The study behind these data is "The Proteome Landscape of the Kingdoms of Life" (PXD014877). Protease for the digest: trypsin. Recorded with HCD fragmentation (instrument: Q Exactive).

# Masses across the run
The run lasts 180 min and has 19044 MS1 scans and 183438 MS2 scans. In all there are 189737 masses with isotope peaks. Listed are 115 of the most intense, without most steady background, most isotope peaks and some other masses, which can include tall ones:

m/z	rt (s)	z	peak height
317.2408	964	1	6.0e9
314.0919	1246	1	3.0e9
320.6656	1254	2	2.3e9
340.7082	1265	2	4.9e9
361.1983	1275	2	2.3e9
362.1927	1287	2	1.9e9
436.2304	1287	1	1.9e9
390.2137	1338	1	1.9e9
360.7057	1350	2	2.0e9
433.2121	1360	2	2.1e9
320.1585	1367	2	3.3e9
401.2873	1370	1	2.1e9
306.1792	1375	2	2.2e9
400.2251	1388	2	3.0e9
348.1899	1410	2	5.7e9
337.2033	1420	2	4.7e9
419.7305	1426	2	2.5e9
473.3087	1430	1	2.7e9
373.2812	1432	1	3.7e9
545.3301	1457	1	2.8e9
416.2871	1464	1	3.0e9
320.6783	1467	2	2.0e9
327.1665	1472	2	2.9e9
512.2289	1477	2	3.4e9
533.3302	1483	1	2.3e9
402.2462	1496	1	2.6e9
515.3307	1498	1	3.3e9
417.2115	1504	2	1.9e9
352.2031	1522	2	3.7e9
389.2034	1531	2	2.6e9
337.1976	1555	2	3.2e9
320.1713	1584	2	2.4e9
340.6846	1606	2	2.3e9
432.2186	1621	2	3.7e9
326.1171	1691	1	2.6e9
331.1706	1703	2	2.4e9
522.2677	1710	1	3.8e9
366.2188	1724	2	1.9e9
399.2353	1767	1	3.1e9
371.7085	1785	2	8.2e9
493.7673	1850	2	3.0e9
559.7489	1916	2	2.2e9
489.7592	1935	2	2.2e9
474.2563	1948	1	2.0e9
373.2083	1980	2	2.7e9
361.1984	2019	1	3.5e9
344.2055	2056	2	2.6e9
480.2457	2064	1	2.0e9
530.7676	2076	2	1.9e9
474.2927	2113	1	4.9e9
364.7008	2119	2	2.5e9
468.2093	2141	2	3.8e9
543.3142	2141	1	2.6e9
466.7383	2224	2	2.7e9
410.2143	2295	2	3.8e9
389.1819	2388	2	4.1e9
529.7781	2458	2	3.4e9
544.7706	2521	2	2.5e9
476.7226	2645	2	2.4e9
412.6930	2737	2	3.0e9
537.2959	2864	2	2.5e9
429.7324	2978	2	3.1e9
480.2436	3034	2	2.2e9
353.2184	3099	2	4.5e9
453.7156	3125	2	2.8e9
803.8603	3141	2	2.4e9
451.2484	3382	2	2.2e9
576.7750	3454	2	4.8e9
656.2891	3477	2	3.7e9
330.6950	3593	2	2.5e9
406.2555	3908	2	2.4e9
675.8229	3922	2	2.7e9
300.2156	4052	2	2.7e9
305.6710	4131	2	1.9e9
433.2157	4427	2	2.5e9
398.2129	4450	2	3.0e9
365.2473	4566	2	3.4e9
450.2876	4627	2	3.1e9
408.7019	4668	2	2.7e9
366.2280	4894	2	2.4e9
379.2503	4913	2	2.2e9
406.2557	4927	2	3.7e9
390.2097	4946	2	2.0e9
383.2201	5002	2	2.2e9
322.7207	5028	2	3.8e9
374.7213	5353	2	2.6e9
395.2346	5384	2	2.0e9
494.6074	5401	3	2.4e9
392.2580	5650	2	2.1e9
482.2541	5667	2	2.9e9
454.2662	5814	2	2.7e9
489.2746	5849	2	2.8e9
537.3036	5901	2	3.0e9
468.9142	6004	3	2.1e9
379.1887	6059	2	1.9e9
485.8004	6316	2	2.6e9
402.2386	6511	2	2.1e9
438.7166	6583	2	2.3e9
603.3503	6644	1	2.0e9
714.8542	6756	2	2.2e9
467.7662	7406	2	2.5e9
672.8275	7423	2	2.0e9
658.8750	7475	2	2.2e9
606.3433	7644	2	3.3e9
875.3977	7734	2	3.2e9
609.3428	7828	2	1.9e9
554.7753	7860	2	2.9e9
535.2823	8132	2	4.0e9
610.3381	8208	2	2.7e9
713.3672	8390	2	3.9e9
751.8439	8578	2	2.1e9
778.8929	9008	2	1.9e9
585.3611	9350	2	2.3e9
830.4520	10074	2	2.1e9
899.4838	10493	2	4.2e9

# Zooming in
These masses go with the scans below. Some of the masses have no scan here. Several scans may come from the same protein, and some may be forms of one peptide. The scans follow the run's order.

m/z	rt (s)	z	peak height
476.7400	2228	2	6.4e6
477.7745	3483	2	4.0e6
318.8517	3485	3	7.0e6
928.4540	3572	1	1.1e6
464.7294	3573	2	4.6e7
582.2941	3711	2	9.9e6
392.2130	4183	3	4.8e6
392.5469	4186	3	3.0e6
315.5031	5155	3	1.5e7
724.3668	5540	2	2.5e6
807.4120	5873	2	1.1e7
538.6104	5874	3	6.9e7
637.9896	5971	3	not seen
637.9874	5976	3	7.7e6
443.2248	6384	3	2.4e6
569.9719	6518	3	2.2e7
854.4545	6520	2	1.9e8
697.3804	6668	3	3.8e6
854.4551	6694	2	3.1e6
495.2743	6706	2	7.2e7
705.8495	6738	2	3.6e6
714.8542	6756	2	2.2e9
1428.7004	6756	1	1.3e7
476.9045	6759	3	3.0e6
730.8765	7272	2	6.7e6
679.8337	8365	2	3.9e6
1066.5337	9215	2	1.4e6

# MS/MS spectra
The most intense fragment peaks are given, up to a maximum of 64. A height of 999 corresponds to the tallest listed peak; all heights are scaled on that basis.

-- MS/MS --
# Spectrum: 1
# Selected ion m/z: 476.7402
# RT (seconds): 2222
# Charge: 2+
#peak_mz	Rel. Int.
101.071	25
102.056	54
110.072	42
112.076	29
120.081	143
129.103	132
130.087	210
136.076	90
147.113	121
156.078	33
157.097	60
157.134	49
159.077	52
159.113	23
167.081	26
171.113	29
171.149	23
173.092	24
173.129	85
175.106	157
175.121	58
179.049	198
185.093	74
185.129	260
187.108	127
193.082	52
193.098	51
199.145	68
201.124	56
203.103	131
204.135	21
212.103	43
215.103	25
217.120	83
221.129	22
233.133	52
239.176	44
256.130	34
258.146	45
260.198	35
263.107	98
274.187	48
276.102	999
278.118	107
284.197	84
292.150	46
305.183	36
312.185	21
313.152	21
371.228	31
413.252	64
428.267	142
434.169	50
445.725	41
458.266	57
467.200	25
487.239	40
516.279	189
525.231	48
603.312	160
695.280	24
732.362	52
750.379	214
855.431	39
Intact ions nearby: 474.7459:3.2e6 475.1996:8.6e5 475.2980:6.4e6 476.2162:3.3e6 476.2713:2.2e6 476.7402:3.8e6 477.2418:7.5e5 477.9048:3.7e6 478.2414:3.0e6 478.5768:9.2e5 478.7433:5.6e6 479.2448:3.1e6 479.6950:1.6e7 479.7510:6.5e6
Possible peptides:
  TTFSPNTGK, confident
From: Non-selective voltage-gated ion channel VDAC2 (VDAC2, A0A8V0ZV58)
Assigned peaks: 147.113 is y1; 204.135 is y2; 305.183 is y3; 516.279 is y5; 603.312 is y6; 750.379 is y7; 203.103 is b2; 129.103 is y1-H2O; 130.087 is y1-NH3; 187.108 is y2-NH3; 185.093 is b2-H2O; 175.106 is a2; 313.152 is internal PNT; 120.081 is imm. F

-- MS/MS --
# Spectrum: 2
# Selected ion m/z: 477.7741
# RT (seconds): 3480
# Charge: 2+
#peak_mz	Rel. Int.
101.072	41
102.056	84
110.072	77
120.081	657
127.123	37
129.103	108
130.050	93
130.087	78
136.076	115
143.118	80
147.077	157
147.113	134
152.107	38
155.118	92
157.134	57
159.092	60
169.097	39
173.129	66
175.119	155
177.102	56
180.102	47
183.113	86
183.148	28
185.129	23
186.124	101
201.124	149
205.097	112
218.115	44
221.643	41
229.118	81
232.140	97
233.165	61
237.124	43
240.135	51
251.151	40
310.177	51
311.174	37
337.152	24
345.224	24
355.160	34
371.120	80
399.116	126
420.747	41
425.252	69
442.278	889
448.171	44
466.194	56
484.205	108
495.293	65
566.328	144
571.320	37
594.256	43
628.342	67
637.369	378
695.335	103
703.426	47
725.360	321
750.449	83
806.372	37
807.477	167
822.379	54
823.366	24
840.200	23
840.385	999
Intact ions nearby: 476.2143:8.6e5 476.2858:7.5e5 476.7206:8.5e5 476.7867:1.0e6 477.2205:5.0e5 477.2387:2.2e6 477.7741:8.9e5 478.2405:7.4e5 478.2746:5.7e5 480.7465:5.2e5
Possible peptides:
  FGIAAK[Carbamidomethyl]YK, probable
From: Non-selective voltage-gated ion channel VDAC2 (VDAC2, A0A8V0ZV58)
Assigned peaks: 147.113 is y1; 310.177 is y2; 495.293 is y3; 566.328 is y4; 637.369 is y5; 750.449 is y6; 807.477 is y7; 205.097 is b2; 129.103 is y1-H2O; 130.087 is y1-NH3; 628.342 is b6-NH3; 177.102 is a2; 120.081 is imm. F; 136.076 is imm. Y

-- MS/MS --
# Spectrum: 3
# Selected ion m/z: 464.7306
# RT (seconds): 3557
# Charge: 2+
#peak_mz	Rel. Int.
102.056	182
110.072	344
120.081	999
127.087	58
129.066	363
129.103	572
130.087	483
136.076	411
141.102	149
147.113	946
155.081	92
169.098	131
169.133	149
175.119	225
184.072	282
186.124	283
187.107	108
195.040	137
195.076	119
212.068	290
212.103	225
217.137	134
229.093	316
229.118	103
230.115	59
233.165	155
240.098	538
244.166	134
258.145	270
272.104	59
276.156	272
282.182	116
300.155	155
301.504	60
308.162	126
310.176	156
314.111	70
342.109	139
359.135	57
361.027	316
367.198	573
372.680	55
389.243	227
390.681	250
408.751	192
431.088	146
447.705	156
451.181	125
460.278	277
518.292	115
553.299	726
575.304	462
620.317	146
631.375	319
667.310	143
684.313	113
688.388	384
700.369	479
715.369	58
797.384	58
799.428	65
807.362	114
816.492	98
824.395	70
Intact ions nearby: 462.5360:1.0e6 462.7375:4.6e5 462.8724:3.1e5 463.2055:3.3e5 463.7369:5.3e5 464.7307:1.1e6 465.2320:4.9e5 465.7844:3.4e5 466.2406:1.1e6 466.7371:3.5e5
Possible peptides:
  NNFSVGYK, probable
From: Non-selective voltage-gated ion channel VDAC2 (VDAC2, A0A8V0ZV58)
Assigned peaks: 147.113 is y1; 310.176 is y2; 367.198 is y3; 553.299 is y5; 700.369 is y6; 229.093 is b2; 129.103 is y1-H2O; 130.087 is y1-NH3; 797.384 is y7-NH3; 212.068 is b2-NH3; 359.135 is b3-NH3; 120.081 is imm. F; 136.076 is imm. Y

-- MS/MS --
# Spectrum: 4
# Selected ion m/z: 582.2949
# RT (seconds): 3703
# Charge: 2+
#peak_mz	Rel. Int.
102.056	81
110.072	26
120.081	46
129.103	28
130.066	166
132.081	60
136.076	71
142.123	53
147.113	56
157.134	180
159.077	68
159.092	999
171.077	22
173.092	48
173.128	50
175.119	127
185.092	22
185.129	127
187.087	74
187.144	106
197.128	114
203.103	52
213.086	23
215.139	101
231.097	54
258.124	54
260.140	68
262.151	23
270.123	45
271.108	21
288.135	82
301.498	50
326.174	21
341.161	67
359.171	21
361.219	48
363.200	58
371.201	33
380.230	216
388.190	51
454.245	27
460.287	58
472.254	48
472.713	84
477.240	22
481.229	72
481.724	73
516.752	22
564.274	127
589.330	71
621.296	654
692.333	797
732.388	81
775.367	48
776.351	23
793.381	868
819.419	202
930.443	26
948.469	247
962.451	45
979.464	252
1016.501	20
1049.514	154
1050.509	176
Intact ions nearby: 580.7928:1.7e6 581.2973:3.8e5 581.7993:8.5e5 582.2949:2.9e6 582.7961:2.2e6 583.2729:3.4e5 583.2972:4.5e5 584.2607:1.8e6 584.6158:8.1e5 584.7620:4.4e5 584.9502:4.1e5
Possible peptides:
  LAWTAGSNSTR, confident
From: Non-selective voltage-gated ion channel VDAC2 (VDAC2, A0A8V0ZV58)
Assigned peaks: 175.119 is y1; 363.200 is y3; 477.240 is y4; 564.274 is y5; 621.296 is y6; 692.333 is y7; 793.381 is y8; 979.464 is y9; 1050.509 is y10; 185.129 is b2; 472.254 is b4; 775.367 is y8-H2O; 776.351 is y8-NH3; 388.190 is y8-H2O(2+); 481.229 is y9-H2O(2+); 481.724 is y9-NH3(2+); 516.752 is y10-H2O(2+); 454.245 is b4-H2O; 157.134 is a2; 173.092 is internal TA; 258.124 is internal AW; 260.140 is internal WT-CO; 270.123 is internal WT-H2O; 288.135 is internal WT; 341.161 is internal AWT-H2O; 359.171 is internal AWT; 159.092 is imm. W

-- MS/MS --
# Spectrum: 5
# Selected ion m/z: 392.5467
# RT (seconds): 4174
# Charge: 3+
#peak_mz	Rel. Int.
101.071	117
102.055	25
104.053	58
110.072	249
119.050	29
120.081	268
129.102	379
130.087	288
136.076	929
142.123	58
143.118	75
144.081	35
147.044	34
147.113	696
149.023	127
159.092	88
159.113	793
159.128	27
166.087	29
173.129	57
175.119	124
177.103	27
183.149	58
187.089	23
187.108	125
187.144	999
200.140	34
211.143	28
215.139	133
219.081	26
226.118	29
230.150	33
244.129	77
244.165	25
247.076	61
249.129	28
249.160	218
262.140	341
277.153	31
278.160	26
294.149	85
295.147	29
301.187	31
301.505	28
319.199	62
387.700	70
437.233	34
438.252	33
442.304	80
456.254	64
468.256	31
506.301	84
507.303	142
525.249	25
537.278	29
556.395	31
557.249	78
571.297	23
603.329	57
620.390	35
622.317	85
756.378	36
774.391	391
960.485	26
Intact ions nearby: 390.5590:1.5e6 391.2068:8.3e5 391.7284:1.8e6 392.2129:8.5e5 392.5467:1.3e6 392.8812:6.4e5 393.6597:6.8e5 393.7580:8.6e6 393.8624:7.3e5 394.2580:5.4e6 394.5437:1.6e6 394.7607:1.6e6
Possible peptides:
  TLSVGNFHTAK isolated at M+1, confident
From: Dual specificity protein phosphatase 12 (DUSP12, F1N842)
Assigned peaks: 147.113 is y1; 319.199 is y3; 456.254 is y4; 603.329 is y5; 774.391 is y7; 387.700 is y7(2+); 437.233 is y8(2+); 960.485 is y9; 215.139 is b2; 129.102 is y1-H2O; 130.087 is y1-NH3; 200.140 is y2-H2O; 301.187 is y3-H2O; 438.252 is y4-H2O; 756.378 is y7-H2O; 187.144 is a2; 159.113 is internal SV-CO; 187.108 is internal SV; 226.118 is internal SVG-H2O; 244.129 is internal SVG; 110.072 is imm. H; 120.081 is imm. F

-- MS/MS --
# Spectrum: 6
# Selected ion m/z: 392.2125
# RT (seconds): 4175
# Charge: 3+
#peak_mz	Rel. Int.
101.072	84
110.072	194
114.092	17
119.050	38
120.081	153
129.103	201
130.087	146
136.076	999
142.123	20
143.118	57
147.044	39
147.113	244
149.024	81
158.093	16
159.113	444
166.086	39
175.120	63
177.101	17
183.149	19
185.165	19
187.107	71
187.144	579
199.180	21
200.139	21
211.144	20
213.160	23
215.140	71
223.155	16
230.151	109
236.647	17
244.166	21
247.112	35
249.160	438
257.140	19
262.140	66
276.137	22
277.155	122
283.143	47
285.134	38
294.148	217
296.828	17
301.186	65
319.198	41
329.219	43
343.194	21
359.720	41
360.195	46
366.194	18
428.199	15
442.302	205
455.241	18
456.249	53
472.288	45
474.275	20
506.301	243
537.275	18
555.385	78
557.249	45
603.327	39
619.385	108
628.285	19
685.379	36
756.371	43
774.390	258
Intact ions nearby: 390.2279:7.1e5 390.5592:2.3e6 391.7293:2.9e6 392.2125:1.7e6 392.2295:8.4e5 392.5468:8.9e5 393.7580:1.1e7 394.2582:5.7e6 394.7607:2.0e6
Possible peptides:
  TLSVGNFHTAK, confident
From: Dual specificity protein phosphatase 12 (DUSP12, F1N842)
Assigned peaks: 147.113 is y1; 319.198 is y3; 603.327 is y5; 774.390 is y7; 215.140 is b2; 129.103 is y1-H2O; 130.087 is y1-NH3; 200.139 is y2-H2O; 301.186 is y3-H2O; 187.144 is a2; 110.072 is imm. H; 120.081 is imm. F

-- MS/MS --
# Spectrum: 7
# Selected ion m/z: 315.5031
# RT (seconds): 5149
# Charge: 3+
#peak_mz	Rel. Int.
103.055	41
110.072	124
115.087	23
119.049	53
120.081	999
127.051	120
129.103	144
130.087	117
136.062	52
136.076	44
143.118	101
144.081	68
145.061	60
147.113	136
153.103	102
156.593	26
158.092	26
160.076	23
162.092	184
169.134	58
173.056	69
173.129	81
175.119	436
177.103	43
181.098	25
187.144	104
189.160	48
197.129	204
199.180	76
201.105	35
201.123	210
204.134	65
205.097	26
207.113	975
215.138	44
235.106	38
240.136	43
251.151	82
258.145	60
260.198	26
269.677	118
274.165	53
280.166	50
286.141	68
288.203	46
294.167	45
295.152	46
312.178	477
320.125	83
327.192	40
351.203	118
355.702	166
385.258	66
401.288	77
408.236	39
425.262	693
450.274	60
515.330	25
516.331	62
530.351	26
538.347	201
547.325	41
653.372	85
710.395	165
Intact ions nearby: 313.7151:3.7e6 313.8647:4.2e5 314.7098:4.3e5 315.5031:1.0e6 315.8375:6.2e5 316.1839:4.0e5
Possible peptides:
  AYGDLLHR, possible
  SFGDILHR, unlikely
More than one peptide fits the precursor and some of the fragments.
Assigned peaks, taking the likeliest candidate: 175.119 is y1; 312.178 is y2; 156.593 is y2(2+); 425.262 is y3; 538.347 is y4; 269.677 is y4(2+); 653.372 is y5; 327.192 is y5(2+); 710.395 is y6; 355.702 is y6(2+); 235.106 is b2; 158.092 is y1-NH3; 294.167 is y2-H2O; 295.152 is y2-NH3; 408.236 is y3-NH3; 207.113 is a2; 145.061 is internal GD-CO; 173.056 is internal GD; 251.151 is internal LH; 286.141 is internal GDL; 110.072 is imm. H; 136.076 is imm. Y

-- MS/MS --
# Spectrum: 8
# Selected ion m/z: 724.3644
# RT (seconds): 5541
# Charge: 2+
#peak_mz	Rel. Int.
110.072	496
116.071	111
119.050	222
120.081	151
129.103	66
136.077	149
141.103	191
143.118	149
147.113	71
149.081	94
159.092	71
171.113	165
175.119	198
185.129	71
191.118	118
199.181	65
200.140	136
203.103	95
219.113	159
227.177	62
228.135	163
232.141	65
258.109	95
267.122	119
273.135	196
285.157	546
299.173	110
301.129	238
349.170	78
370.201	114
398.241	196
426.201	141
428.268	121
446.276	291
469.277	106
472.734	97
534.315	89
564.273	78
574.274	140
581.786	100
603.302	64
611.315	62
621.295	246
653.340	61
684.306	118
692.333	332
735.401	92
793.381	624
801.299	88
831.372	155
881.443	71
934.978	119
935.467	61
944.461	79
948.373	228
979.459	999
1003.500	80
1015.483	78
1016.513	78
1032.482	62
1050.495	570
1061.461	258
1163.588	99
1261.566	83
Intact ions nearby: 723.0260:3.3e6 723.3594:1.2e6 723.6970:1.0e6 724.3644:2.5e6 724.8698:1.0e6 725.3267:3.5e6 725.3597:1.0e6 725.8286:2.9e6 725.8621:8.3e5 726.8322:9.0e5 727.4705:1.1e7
Compared with scan 4, this peptide measures about 284.14 Da heavier. The peaks in common include that scan's y1, y5, y6, y7, y8, y9 and y10. Shifted by that mass: that scan's b2 to 469.277 (b5 here).
Possible peptides:
  AVNLAWTAGSNSTR, confident
From: Non-selective voltage-gated ion channel VDAC2 (VDAC2, A0A8V0ZV58)
Assigned peaks: 175.119 is y1; 564.273 is y5; 621.295 is y6; 692.333 is y7; 793.381 is y8; 979.459 is y9; 1050.495 is y10; 1163.588 is y11; 171.113 is b2; 285.157 is b3; 398.241 is b4; 469.277 is b5; 1032.482 is y10-H2O; 143.118 is a2; 185.129 is internal LA; 200.140 is internal NL-CO; 228.135 is internal NL; 299.173 is internal NLA; 159.092 is imm. W

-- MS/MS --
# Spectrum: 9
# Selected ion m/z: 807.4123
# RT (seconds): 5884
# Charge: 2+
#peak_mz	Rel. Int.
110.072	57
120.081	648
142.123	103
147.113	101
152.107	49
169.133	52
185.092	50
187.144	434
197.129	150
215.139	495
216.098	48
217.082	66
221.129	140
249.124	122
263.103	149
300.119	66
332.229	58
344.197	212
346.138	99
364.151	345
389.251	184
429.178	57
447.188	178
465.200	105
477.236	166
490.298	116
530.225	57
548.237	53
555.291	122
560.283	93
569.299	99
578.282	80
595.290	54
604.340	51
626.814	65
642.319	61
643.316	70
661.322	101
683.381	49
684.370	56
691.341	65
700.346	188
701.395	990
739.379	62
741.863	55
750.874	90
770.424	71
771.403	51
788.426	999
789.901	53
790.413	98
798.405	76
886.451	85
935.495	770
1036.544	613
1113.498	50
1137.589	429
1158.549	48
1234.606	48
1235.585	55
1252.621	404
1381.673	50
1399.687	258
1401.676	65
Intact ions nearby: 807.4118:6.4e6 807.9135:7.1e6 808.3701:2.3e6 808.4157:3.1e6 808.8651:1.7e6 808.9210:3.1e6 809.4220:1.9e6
Possible peptides:
  LTFDTTFSPNTGK[Carbamidomethyl]K, probable
From: Non-selective voltage-gated ion channel VDAC2 (VDAC2, A0A8V0ZV58)
Assigned peaks: 147.113 is y1; 332.229 is y2; 389.251 is y3; 490.298 is y4; 604.340 is y5; 701.395 is y6; 788.426 is y7; 935.495 is y8; 1036.544 is y9; 1137.589 is y10; 569.299 is y10(2+); 1252.621 is y11; 626.814 is y11(2+); 1399.687 is y12; 700.346 is y12(2+); 750.874 is y13(2+); 215.139 is b2; 477.236 is b4; 578.282 is b5; 683.381 is y6-H2O; 684.370 is y6-NH3; 770.424 is y7-H2O; 771.403 is y7-NH3; 1234.606 is y11-H2O; 1235.585 is y11-NH3; 1381.673 is y12-H2O; 691.341 is y12-H2O(2+); 741.863 is y13-H2O(2+); 197.129 is b2-H2O; 344.197 is b3-H2O; 661.322 is b6-H2O; 187.144 is a2; 798.405 is precursor-H2O(2+); 185.092 is internal SP; 216.098 is internal NT; 217.082 is internal DT; 221.129 is internal TF-CO; 249.124 is internal TF; 263.103 is internal FD; 346.138 is internal TFD-H2O; 364.151 is internal TFD; 465.200 is internal TFDT; 555.291 is internal PNTGK[Carbamidomethyl]; 120.081 is imm. F

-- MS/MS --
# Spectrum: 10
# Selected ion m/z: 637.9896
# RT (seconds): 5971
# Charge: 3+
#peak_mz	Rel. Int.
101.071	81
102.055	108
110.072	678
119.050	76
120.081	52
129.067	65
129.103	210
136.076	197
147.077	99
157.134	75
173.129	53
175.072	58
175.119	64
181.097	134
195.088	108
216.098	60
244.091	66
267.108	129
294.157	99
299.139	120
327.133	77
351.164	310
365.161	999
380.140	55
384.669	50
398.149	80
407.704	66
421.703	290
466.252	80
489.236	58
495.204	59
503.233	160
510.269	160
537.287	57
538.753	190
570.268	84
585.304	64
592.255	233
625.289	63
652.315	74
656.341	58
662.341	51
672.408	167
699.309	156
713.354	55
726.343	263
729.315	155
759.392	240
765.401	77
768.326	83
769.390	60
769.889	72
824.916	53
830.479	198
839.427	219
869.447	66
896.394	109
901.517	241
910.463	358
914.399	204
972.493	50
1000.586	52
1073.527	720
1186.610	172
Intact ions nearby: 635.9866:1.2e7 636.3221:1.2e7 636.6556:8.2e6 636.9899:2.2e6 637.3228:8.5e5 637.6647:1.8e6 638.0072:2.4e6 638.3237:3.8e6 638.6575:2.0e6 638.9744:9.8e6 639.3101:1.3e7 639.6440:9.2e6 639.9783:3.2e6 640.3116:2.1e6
Possible peptides:
  SSSILSHVEGSGPTAFAHK, possible
From: Dual specificity protein phosphatase 12 (DUSP12, F1N842), if the peptide is right
Assigned peaks: 972.493 is y10; 769.390 is y15(2+); 869.447 is y17(2+); 175.072 is b2; 129.103 is y1-H2O; 656.341 is y6-H2O; 244.091 is b3-H2O; 147.077 is a2; 102.055 is imm. E; 110.072 is imm. H; 120.081 is imm. F; 769.889 is y15(2+)+i
Apparently also in the isolation window: HEMPPHIYAITDTAYR (3+), giving 175.119 is y1; 267.108 is b2; 398.149 is b3; 495.204 is b4; 510.269 is y4; 592.255 is b5; 726.343 is y6; 729.315 is b6; 839.427 is y7; 910.463 is y8; 1073.527 is y9; 1186.610 is y10

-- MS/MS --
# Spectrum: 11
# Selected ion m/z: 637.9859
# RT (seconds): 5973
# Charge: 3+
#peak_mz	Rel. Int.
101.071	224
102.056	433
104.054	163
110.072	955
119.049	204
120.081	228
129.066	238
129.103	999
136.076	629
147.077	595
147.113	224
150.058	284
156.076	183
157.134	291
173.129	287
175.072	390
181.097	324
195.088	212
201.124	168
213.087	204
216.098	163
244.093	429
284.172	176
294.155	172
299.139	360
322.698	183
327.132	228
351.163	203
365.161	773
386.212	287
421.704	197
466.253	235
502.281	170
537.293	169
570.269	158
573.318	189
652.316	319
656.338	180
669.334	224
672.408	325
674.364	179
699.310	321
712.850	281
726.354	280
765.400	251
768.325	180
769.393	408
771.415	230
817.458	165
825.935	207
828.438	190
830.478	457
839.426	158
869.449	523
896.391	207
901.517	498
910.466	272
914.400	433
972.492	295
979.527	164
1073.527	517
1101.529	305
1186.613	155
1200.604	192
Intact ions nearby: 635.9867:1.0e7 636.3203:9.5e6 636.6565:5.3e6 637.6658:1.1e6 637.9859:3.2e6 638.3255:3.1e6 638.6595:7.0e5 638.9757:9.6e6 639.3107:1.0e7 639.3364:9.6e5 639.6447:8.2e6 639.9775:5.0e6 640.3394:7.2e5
Possible peptides:
  SSSILSHVEGSGPTAFAHK, probable
From: Dual specificity protein phosphatase 12 (DUSP12, F1N842)
Assigned peaks: 147.113 is y1; 284.172 is y2; 502.281 is y4; 573.318 is y5; 674.364 is y6; 771.415 is y7; 386.212 is y7(2+); 828.438 is y8; 972.492 is y10; 1101.529 is y11; 1200.604 is y12; 669.334 is y13(2+); 712.850 is y14(2+); 769.393 is y15(2+); 825.935 is y16(2+); 869.449 is y17(2+); 175.072 is b2; 129.103 is y1-H2O; 244.093 is b3-H2O; 147.077 is a2; 102.056 is imm. E; 110.072 is imm. H; 120.081 is imm. F
Apparently also in the isolation window: HEMPPHIYAITDTAYR (3+), giving 839.426 is y7; 910.466 is y8; 1073.527 is y9; 1186.613 is y10

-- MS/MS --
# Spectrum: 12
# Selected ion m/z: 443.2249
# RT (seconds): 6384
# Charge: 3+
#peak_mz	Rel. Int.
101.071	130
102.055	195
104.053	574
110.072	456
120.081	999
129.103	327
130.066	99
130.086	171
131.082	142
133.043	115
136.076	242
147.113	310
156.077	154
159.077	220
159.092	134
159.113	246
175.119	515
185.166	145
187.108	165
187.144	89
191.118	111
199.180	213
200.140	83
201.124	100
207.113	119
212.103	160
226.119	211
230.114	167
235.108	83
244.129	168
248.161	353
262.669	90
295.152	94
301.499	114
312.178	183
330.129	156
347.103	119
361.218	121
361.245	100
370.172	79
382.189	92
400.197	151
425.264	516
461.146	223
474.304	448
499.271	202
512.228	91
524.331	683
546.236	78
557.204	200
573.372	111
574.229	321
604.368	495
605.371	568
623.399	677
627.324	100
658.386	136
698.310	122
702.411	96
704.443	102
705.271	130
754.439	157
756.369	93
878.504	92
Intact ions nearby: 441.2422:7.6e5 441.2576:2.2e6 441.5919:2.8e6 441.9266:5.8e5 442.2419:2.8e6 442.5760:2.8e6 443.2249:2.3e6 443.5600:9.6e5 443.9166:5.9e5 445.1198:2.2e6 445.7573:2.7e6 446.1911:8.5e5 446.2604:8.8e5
Possible peptides:
  C[Carbamidomethyl]GENLMVVLHR, confident
From: Integrator complex subunit 10 (INTS10, Q5ZLS8)
Assigned peaks: 175.119 is y1; 312.178 is y2; 425.264 is y3; 524.331 is y4; 262.669 is y4(2+); 623.399 is y5; 754.439 is y6; 347.103 is b3; 461.146 is b4; 574.229 is b5; 705.271 is b6; 295.152 is y2-NH3; 557.204 is b5-NH3; 133.043 is a1; 546.236 is a5; 102.055 is imm. E; 104.053 is imm. M; 110.072 is imm. H
Apparently also in the isolation window: HYVVQEVLSVR (3+), giving 361.218 is y3; 400.197 is b3; 474.304 is y4; 499.271 is b4; 573.372 is y5; 627.324 is b5; 702.411 is y6; 756.369 is b6

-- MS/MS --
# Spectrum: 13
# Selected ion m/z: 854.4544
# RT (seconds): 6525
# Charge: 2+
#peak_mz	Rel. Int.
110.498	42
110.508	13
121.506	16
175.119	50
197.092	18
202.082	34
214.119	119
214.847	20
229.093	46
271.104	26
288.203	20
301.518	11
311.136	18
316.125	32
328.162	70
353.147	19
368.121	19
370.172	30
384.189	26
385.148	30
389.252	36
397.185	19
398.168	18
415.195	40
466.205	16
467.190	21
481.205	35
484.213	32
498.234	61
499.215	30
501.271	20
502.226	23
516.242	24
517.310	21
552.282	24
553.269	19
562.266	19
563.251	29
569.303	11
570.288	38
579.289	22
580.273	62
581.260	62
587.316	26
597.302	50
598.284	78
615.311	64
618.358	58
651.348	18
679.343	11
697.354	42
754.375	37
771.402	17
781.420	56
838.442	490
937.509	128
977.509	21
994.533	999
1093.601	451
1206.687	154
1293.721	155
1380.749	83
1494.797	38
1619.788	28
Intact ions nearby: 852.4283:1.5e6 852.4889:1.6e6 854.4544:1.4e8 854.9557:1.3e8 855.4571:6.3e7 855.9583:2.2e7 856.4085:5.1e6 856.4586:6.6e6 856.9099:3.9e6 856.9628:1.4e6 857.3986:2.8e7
Possible peptides:
  VNNSSLVGVGYTQTLR, confident
From: Non-selective voltage-gated ion channel VDAC2 (VDAC2, A0A8V0ZV58)
Assigned peaks: 175.119 is y1; 288.203 is y2; 389.252 is y3; 517.310 is y4; 618.358 is y5; 781.420 is y6; 838.442 is y7; 937.509 is y8; 994.533 is y9; 1093.601 is y10; 1206.687 is y11; 1293.721 is y12; 1380.749 is y13; 1494.797 is y14; 214.119 is b2; 328.162 is b3; 415.195 is b4; 502.226 is b5; 615.311 is b6; 771.402 is b8; 977.509 is y9-NH3; 197.092 is b2-NH3; 311.136 is b3-NH3; 397.185 is b4-H2O; 398.168 is b4-NH3; 484.213 is b5-H2O; 597.302 is b6-H2O; 598.284 is b6-NH3; 697.354 is b7-NH3; 754.375 is b8-NH3; 587.316 is a6; 202.082 is internal NS; 229.093 is internal NN; 316.125 is internal NNS

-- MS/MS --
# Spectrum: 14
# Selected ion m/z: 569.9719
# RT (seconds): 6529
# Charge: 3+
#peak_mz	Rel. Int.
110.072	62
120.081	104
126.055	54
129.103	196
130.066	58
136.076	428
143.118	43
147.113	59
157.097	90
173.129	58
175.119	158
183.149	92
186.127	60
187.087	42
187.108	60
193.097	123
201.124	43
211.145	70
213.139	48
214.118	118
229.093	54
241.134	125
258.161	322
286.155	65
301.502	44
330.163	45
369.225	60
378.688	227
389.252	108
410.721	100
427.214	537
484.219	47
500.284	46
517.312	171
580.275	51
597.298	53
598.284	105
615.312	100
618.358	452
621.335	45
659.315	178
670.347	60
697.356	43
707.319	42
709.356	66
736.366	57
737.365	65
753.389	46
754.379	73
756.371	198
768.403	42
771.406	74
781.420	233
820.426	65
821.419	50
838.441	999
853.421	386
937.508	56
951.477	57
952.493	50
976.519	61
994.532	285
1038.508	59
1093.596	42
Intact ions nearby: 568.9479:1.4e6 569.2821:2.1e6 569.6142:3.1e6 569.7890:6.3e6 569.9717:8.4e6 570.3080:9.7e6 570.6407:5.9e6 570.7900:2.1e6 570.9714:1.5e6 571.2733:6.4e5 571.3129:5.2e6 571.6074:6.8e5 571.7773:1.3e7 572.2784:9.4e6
Same neutral mass as scan 13, in a different charge state and at about the same time. Shared peaks include that scan's y3, y4, y5, y6, y7, y8, y9 and y10.
Possible peptides:
  VNNSSLVGVGYTQTLR, confident
From: Non-selective voltage-gated ion channel VDAC2 (VDAC2, A0A8V0ZV58)
Assigned peaks: 175.119 is y1; 389.252 is y3; 517.312 is y4; 618.358 is y5; 781.420 is y6; 838.441 is y7; 937.508 is y8; 994.532 is y9; 1093.596 is y10; 214.118 is b2; 615.312 is b6; 771.406 is b8; 500.284 is y4-NH3; 820.426 is y7-H2O; 821.419 is y7-NH3; 410.721 is y7-H2O(2+); 976.519 is y9-H2O; 484.219 is b5-H2O; 597.298 is b6-H2O; 598.284 is b6-NH3; 697.356 is b7-NH3; 753.389 is b8-H2O; 754.379 is b8-NH3; 129.103 is internal VG-CO; 157.097 is internal VG; 173.129 is internal SL-CO; 201.124 is internal SL; 229.093 is internal NN; 136.076 is imm. Y

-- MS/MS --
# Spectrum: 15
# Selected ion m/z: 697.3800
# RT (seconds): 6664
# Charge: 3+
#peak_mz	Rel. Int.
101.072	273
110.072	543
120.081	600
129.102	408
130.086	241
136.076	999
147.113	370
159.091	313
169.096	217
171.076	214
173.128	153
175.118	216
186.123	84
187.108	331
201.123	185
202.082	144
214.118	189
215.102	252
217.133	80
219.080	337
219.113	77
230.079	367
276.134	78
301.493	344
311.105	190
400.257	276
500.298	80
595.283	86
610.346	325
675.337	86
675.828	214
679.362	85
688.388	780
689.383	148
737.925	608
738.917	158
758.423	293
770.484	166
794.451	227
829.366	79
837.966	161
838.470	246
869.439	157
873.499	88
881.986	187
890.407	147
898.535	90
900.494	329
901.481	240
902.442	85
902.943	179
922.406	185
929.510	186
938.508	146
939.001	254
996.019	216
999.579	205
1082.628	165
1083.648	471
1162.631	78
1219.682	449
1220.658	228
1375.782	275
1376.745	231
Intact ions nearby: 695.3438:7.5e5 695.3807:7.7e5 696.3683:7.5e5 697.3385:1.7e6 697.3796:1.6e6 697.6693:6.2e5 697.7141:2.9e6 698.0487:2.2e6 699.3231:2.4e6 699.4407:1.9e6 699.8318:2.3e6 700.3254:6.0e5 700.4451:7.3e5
Possible peptides:
  VN[Deamidated]NSSLVGVGYTQTLRPGVK, unlikely
  VNN[Deamidated]SSLVGVGYTQTLRPGVK, unlikely
Positional isomers that this scan does not fully resolve.
From: Non-selective voltage-gated ion channel VDAC2 (VDAC2, A0A8V0ZV58), if the peptide is right
Assigned peaks, taking the likeliest candidate: 147.113 is y1; 400.257 is y4; 770.484 is y7; 898.535 is y8; 999.579 is y9; 500.298 is y9(2+); 1219.682 is y11; 610.346 is y11(2+); 1375.782 is y13; 688.388 is y13(2+); 737.925 is y14(2+); 794.451 is y15(2+); 837.966 is y16(2+); 938.508 is y18(2+); 996.019 is y19(2+); 215.102 is b2; 129.102 is y1-H2O; 130.086 is y1-NH3; 929.510 is y18-H2O(2+); 187.108 is a2; 173.128 is internal SL-CO; 201.123 is internal SL; 202.082 is internal NS; 214.118 is internal GVG; 101.072 is imm. Q; 136.076 is imm. Y; 838.470 is y16(2+)+i

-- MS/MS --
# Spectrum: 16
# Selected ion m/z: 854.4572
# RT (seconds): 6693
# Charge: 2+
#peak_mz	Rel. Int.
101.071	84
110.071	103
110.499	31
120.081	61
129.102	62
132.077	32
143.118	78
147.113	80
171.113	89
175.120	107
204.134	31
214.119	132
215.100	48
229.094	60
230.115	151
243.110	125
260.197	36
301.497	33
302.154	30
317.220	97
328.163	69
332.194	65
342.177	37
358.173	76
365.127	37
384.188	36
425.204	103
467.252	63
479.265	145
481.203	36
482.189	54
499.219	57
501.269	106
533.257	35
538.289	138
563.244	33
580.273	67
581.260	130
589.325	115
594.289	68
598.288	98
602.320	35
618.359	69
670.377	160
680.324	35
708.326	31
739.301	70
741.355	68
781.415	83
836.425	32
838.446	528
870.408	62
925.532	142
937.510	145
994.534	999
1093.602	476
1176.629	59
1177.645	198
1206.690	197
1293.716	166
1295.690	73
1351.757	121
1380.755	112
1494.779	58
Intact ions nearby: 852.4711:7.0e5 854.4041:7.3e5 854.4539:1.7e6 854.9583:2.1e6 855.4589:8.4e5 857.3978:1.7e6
The same precursor as scan 13, but 3 min later. The peaks in common include that scan's y7, y8, y9, y10, y11, y12, y13 and y14.
Possible peptides:
  VNNSSLVGVGYTQTLR, confident
From: Non-selective voltage-gated ion channel VDAC2 (VDAC2, A0A8V0ZV58)
Assigned peaks: 175.120 is y1; 618.359 is y5; 781.415 is y6; 838.446 is y7; 937.510 is y8; 994.534 is y9; 1093.602 is y10; 1206.690 is y11; 1293.716 is y12; 1380.755 is y13; 1494.779 is y14; 214.119 is b2; 328.163 is b3; 598.288 is b6-NH3; 229.094 is internal NN; 230.115 is internal TQ; 101.071 is imm. Q

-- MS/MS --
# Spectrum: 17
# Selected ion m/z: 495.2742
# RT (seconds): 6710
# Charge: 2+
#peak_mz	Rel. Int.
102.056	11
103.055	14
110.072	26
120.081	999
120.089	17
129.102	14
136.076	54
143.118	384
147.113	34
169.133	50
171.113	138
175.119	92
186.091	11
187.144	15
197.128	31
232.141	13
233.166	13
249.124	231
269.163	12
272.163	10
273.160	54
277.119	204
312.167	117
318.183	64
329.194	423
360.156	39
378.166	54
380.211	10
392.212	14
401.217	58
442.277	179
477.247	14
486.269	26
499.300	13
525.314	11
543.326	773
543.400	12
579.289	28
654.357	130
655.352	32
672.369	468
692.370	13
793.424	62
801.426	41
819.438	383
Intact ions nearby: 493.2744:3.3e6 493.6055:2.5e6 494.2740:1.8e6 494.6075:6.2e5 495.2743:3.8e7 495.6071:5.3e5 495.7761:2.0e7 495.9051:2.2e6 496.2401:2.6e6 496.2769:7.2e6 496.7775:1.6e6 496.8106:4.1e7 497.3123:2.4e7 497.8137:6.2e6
Possible peptides:
  GLFETLPGR, confident
From: Integrator complex subunit 10 (INTS10, Q5ZLS8)
Assigned peaks: 175.119 is y1; 232.141 is y2; 329.194 is y3; 442.277 is y4; 543.326 is y5; 672.369 is y6; 819.438 is y7; 171.113 is b2; 318.183 is b3; 312.167 is y3-NH3; 525.314 is y5-H2O; 654.357 is y6-H2O; 801.426 is y7-H2O; 401.217 is y7-H2O(2+); 143.118 is a2; 486.269 is precursor-H2O(2+); 249.124 is internal FE-CO; 277.119 is internal FE; 360.156 is internal FET-H2O; 378.166 is internal FET; 102.056 is imm. E; 120.081 is imm. F

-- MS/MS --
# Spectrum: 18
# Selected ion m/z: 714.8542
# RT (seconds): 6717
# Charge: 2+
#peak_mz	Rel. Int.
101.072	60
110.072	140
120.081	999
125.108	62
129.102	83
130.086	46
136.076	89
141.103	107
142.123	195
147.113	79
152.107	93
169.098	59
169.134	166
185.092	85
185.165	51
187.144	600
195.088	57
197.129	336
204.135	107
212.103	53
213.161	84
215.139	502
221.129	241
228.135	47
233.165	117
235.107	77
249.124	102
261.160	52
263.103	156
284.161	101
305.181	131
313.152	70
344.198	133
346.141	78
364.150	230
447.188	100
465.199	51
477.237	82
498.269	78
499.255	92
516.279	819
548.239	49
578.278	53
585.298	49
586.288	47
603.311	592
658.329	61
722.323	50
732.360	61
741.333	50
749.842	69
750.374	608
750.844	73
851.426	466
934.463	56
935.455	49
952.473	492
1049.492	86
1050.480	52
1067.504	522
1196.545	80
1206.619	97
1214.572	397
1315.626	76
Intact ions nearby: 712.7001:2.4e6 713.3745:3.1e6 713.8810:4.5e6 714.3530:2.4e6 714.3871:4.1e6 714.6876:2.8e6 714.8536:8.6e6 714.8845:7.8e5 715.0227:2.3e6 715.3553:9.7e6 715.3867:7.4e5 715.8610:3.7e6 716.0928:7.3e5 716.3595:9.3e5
Against scan 9, the neutral mass is about 185.12 Da lighter. Shared peaks include that scan's b2, b4, b5 and y1. Moved by the same mass: scan 9's y3 to 204.135 (y2 here), y4 to 305.181 (y3 here), y6 to 516.279 (y5 here), y7 to 603.311 (y6 here), y8 to 750.374 (y7 here).
Possible peptides:
  LTFDTTFSPNTGK, confident
From: Non-selective voltage-gated ion channel VDAC2 (VDAC2, A0A8V0ZV58)
Assigned peaks: 147.113 is y1; 204.135 is y2; 305.181 is y3; 516.279 is y5; 603.311 is y6; 750.374 is y7; 851.426 is y8; 952.473 is y9; 1067.504 is y10; 1214.572 is y11; 1315.626 is y12; 215.139 is b2; 477.237 is b4; 578.278 is b5; 129.102 is y1-H2O; 130.086 is y1-NH3; 498.269 is y5-H2O; 499.255 is y5-NH3; 585.298 is y6-H2O; 586.288 is y6-NH3; 934.463 is y9-H2O; 935.455 is y9-NH3; 1049.492 is y10-H2O; 1050.480 is y10-NH3; 197.129 is b2-H2O; 344.198 is b3-H2O; 187.144 is a2; 185.092 is internal SP; 212.103 is internal PN; 221.129 is internal TF-CO; 235.107 is internal FS; 249.124 is internal TF; 263.103 is internal FD; 313.152 is internal PNT; 346.141 is internal TFD-H2O; 364.150 is internal TFD; 465.199 is internal TFDT; 120.081 is imm. F

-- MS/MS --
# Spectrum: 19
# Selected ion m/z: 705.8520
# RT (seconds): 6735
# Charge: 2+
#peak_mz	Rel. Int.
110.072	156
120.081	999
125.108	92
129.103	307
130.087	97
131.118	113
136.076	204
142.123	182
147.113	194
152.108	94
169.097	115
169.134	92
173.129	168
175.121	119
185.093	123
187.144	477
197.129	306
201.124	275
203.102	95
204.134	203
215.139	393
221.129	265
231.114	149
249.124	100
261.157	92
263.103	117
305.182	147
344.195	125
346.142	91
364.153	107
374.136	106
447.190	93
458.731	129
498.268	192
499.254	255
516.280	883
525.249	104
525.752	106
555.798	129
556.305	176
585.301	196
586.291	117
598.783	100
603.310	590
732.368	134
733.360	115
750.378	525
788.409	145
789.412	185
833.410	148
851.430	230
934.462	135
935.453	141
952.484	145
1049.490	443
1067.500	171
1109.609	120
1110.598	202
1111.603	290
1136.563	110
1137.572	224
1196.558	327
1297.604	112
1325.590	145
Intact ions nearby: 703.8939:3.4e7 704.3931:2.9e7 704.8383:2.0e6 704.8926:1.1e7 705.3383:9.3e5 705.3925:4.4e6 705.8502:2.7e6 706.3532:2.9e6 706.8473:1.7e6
Possible peptides: none found

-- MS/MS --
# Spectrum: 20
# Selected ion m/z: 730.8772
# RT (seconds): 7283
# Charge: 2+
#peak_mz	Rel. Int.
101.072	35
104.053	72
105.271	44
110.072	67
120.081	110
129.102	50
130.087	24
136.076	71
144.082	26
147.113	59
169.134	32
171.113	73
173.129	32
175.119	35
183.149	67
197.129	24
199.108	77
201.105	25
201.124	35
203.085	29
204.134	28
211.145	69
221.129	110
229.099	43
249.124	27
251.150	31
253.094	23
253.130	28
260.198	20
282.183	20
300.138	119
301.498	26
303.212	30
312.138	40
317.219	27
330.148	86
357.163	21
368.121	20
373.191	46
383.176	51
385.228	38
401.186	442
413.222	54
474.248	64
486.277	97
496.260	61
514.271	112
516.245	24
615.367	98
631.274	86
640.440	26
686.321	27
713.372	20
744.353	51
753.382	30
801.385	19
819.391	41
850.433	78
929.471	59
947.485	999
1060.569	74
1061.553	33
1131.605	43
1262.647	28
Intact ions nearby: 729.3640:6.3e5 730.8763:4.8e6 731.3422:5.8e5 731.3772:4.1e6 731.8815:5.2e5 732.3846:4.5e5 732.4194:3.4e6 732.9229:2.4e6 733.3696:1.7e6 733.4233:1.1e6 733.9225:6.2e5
Possible peptides:
  TPMAIPPSYADLGK, confident
From: Non-selective voltage-gated ion channel VDAC2 (VDAC2, A0A8V0ZV58)
Assigned peaks: 147.113 is y1; 204.134 is y2; 317.219 is y3; 753.382 is y7; 850.433 is y8; 947.485 is y9; 474.248 is y9(2+); 1060.569 is y10; 1131.605 is y11; 1262.647 is y12; 199.108 is b2; 330.148 is b3; 401.186 is b4; 514.271 is b5; 129.102 is y1-H2O; 130.087 is y1-NH3; 929.471 is y9-H2O; 312.138 is b3-H2O; 383.176 is b4-H2O; 496.260 is b5-H2O; 171.113 is a2; 373.191 is a4; 486.277 is a5; 183.149 is internal IP-CO; 201.105 is internal PM-CO; 203.085 is internal MA; 211.145 is internal IP; 229.099 is internal PM; 282.183 is internal AIP; 300.138 is internal PMA; 413.222 is internal PMAI; 516.245 is internal PPSYA; 631.274 is internal PPSYAD; 104.053 is imm. M; 136.076 is imm. Y

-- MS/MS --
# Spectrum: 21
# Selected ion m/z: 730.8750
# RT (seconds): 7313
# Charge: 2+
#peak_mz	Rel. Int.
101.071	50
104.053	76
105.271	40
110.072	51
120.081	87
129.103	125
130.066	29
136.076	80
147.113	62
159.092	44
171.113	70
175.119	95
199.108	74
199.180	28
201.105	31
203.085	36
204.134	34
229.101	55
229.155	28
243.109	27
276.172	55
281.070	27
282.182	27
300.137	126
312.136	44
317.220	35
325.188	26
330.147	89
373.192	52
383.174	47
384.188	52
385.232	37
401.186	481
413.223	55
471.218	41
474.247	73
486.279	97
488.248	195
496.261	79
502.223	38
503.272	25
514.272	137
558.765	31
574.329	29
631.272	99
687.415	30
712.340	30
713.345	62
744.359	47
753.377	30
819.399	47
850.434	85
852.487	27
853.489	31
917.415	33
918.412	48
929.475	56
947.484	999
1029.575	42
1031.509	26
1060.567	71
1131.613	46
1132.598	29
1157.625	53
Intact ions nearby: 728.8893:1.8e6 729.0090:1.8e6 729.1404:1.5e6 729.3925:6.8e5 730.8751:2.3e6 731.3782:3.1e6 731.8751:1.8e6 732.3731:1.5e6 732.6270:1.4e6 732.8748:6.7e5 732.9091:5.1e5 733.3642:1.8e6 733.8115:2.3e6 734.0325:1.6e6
The same precursor as scan 20. Recurring here: scan 20's y2, y3, y7, y8, y9, y9(2+), y10 and y11.
Possible peptides:
  TPMAIPPSYADLGK, confident
From: Non-selective voltage-gated ion channel VDAC2 (VDAC2, A0A8V0ZV58)
Assigned peaks: 147.113 is y1; 204.134 is y2; 317.220 is y3; 753.377 is y7; 850.434 is y8; 947.484 is y9; 474.247 is y9(2+); 1060.567 is y10; 1131.613 is y11; 199.108 is b2; 330.147 is b3; 401.186 is b4; 514.272 is b5; 129.103 is y1-H2O; 929.475 is y9-H2O; 312.136 is b3-H2O; 383.174 is b4-H2O; 496.261 is b5-H2O; 171.113 is a2; 373.192 is a4; 486.279 is a5; 201.105 is internal PM-CO; 203.085 is internal MA; 229.101 is internal PM; 282.182 is internal AIP; 300.137 is internal PMA; 413.223 is internal PMAI; 631.272 is internal PPSYAD; 104.053 is imm. M; 136.076 is imm. Y

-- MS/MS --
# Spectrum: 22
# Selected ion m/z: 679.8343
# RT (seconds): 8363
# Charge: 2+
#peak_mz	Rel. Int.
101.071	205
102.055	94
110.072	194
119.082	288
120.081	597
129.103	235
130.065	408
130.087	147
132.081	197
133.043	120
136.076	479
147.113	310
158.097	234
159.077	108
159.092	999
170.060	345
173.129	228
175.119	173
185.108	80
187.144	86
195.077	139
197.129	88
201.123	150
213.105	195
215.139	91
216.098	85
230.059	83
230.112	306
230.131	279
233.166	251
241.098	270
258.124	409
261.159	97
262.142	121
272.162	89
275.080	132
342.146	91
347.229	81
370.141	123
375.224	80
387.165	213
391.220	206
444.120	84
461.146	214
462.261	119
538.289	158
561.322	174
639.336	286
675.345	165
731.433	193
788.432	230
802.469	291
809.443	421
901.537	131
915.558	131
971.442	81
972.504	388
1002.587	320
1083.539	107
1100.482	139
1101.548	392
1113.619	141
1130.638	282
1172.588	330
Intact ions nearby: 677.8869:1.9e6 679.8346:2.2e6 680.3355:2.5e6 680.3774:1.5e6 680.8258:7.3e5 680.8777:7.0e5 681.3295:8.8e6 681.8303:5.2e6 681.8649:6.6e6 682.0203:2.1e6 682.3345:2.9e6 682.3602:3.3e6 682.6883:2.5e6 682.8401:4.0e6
Possible peptides:
  WAEYGLTFTE[Methyl]K, probable
From: Non-selective voltage-gated ion channel VDAC2 (VDAC2, A0A8V0ZV58)
Assigned peaks: 147.113 is y1; 391.220 is y3; 538.289 is y4; 639.336 is y5; 809.443 is y7; 972.504 is y8; 1101.548 is y9; 1172.588 is y10; 258.124 is b2; 387.165 is b3; 129.103 is y1-H2O; 130.087 is y1-NH3; 272.162 is y2-H2O; 1083.539 is y9-H2O; 230.131 is a2; 187.144 is internal LT-CO; 197.129 is internal LT-H2O; 215.139 is internal LT; 102.055 is imm. E; 120.081 is imm. F; 136.076 is imm. Y; 159.092 is imm. W

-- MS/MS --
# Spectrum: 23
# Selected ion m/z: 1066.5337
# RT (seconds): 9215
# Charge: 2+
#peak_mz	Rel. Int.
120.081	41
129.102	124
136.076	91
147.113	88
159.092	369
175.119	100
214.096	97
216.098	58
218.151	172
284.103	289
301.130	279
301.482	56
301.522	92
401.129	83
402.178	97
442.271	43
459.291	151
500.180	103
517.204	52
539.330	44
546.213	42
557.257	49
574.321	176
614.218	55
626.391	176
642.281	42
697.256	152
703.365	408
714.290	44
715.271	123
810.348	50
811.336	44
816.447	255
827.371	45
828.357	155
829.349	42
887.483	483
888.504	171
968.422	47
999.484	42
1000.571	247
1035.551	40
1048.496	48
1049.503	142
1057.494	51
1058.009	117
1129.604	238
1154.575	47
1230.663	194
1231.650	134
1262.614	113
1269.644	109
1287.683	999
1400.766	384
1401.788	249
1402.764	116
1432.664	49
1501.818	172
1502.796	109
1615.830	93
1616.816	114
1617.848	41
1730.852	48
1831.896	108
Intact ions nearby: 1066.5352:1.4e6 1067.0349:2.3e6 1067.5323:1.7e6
Possible peptides:
  WNTDNTLGTEIAIEDQIAK, confident
From: Non-selective voltage-gated ion channel VDAC2 (VDAC2, A0A8V0ZV58)
Assigned peaks: 147.113 is y1; 218.151 is y2; 459.291 is y4; 574.321 is y5; 703.365 is y6; 816.447 is y7; 887.483 is y8; 1000.571 is y9; 1129.604 is y10; 1230.663 is y11; 1287.683 is y12; 1400.766 is y13; 1501.818 is y14; 301.130 is b2; 402.178 is b3; 517.204 is b4; 129.102 is y1-H2O; 442.271 is y4-NH3; 284.103 is b2-NH3; 500.180 is b4-NH3; 614.218 is b5-NH3; 714.290 is b6-H2O; 715.271 is b6-NH3; 827.371 is b7-H2O; 828.357 is b7-NH3; 1058.009 is precursor-NH3(2+); 216.098 is internal NT; 159.092 is imm. W

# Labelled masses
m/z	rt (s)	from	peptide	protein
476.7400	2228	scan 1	TTFSPNTGK	VDAC2
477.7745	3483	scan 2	FGIAAK[Carbamidomethyl]YK	VDAC2
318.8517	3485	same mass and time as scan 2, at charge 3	FGIAAK[Carbamidomethyl]YK	VDAC2
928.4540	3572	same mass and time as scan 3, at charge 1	NNFSVGYK	VDAC2
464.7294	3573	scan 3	NNFSVGYK	VDAC2
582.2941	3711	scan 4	LAWTAGSNSTR	VDAC2
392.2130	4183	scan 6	TLSVGNFHTAK	DUSP12
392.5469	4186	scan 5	TLSVGNFHTAK isolated at M+1	DUSP12
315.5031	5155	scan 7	AYGDLLHR (uncertain)	-
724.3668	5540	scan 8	AVNLAWTAGSNSTR	VDAC2
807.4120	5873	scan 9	LTFDTTFSPNTGK[Carbamidomethyl]K	VDAC2
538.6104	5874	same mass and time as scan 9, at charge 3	LTFDTTFSPNTGK[Carbamidomethyl]K	VDAC2
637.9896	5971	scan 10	SSSILSHVEGSGPTAFAHK (uncertain)	DUSP12, if the peptide is right
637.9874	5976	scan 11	SSSILSHVEGSGPTAFAHK	DUSP12
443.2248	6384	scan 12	C[Carbamidomethyl]GENLMVVLHR	INTS10
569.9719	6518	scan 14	VNNSSLVGVGYTQTLR	VDAC2
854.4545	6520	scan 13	VNNSSLVGVGYTQTLR	VDAC2
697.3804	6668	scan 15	VN[Deamidated]NSSLVGVGYTQTLRPGVK (only a guess)	VDAC2, if the peptide is right
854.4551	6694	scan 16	VNNSSLVGVGYTQTLR	VDAC2
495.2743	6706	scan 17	GLFETLPGR	INTS10
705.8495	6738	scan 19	not assigned	-
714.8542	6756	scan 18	LTFDTTFSPNTGK	VDAC2
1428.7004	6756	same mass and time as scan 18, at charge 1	LTFDTTFSPNTGK	VDAC2
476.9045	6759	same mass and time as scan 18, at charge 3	LTFDTTFSPNTGK	VDAC2
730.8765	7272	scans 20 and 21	TPMAIPPSYADLGK	VDAC2
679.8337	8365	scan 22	WAEYGLTFTE[Methyl]K	VDAC2
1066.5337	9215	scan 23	WNTDNTLGTEIAIEDQIAK	VDAC2

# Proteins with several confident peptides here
- Scans 1, 2, 3, 4, 8, 9, 13, 14, 16, 18, 20, 21, 22 and 23: 11 peptides of Non-selective voltage-gated ion channel VDAC2 (VDAC2, A0A8V0ZV58). These scans cover residues 32-45, 97-126, 130-143, 200-207, 238-259 and 270-285 of its 316 residues. Scan 15 may belong here too.
- Scans 5, 6 and 11: 2 peptides of Dual specificity protein phosphatase 12 (DUSP12, F1N842). These scans cover residues 200-218 and 298-308 of its 309 residues. Scan 10 may belong here too.
- Scans 12 and 17: 2 peptides of Integrator complex subunit 10 (INTS10, Q5ZLS8). These scans cover residues 101-109 and 686-696 of its 710 residues.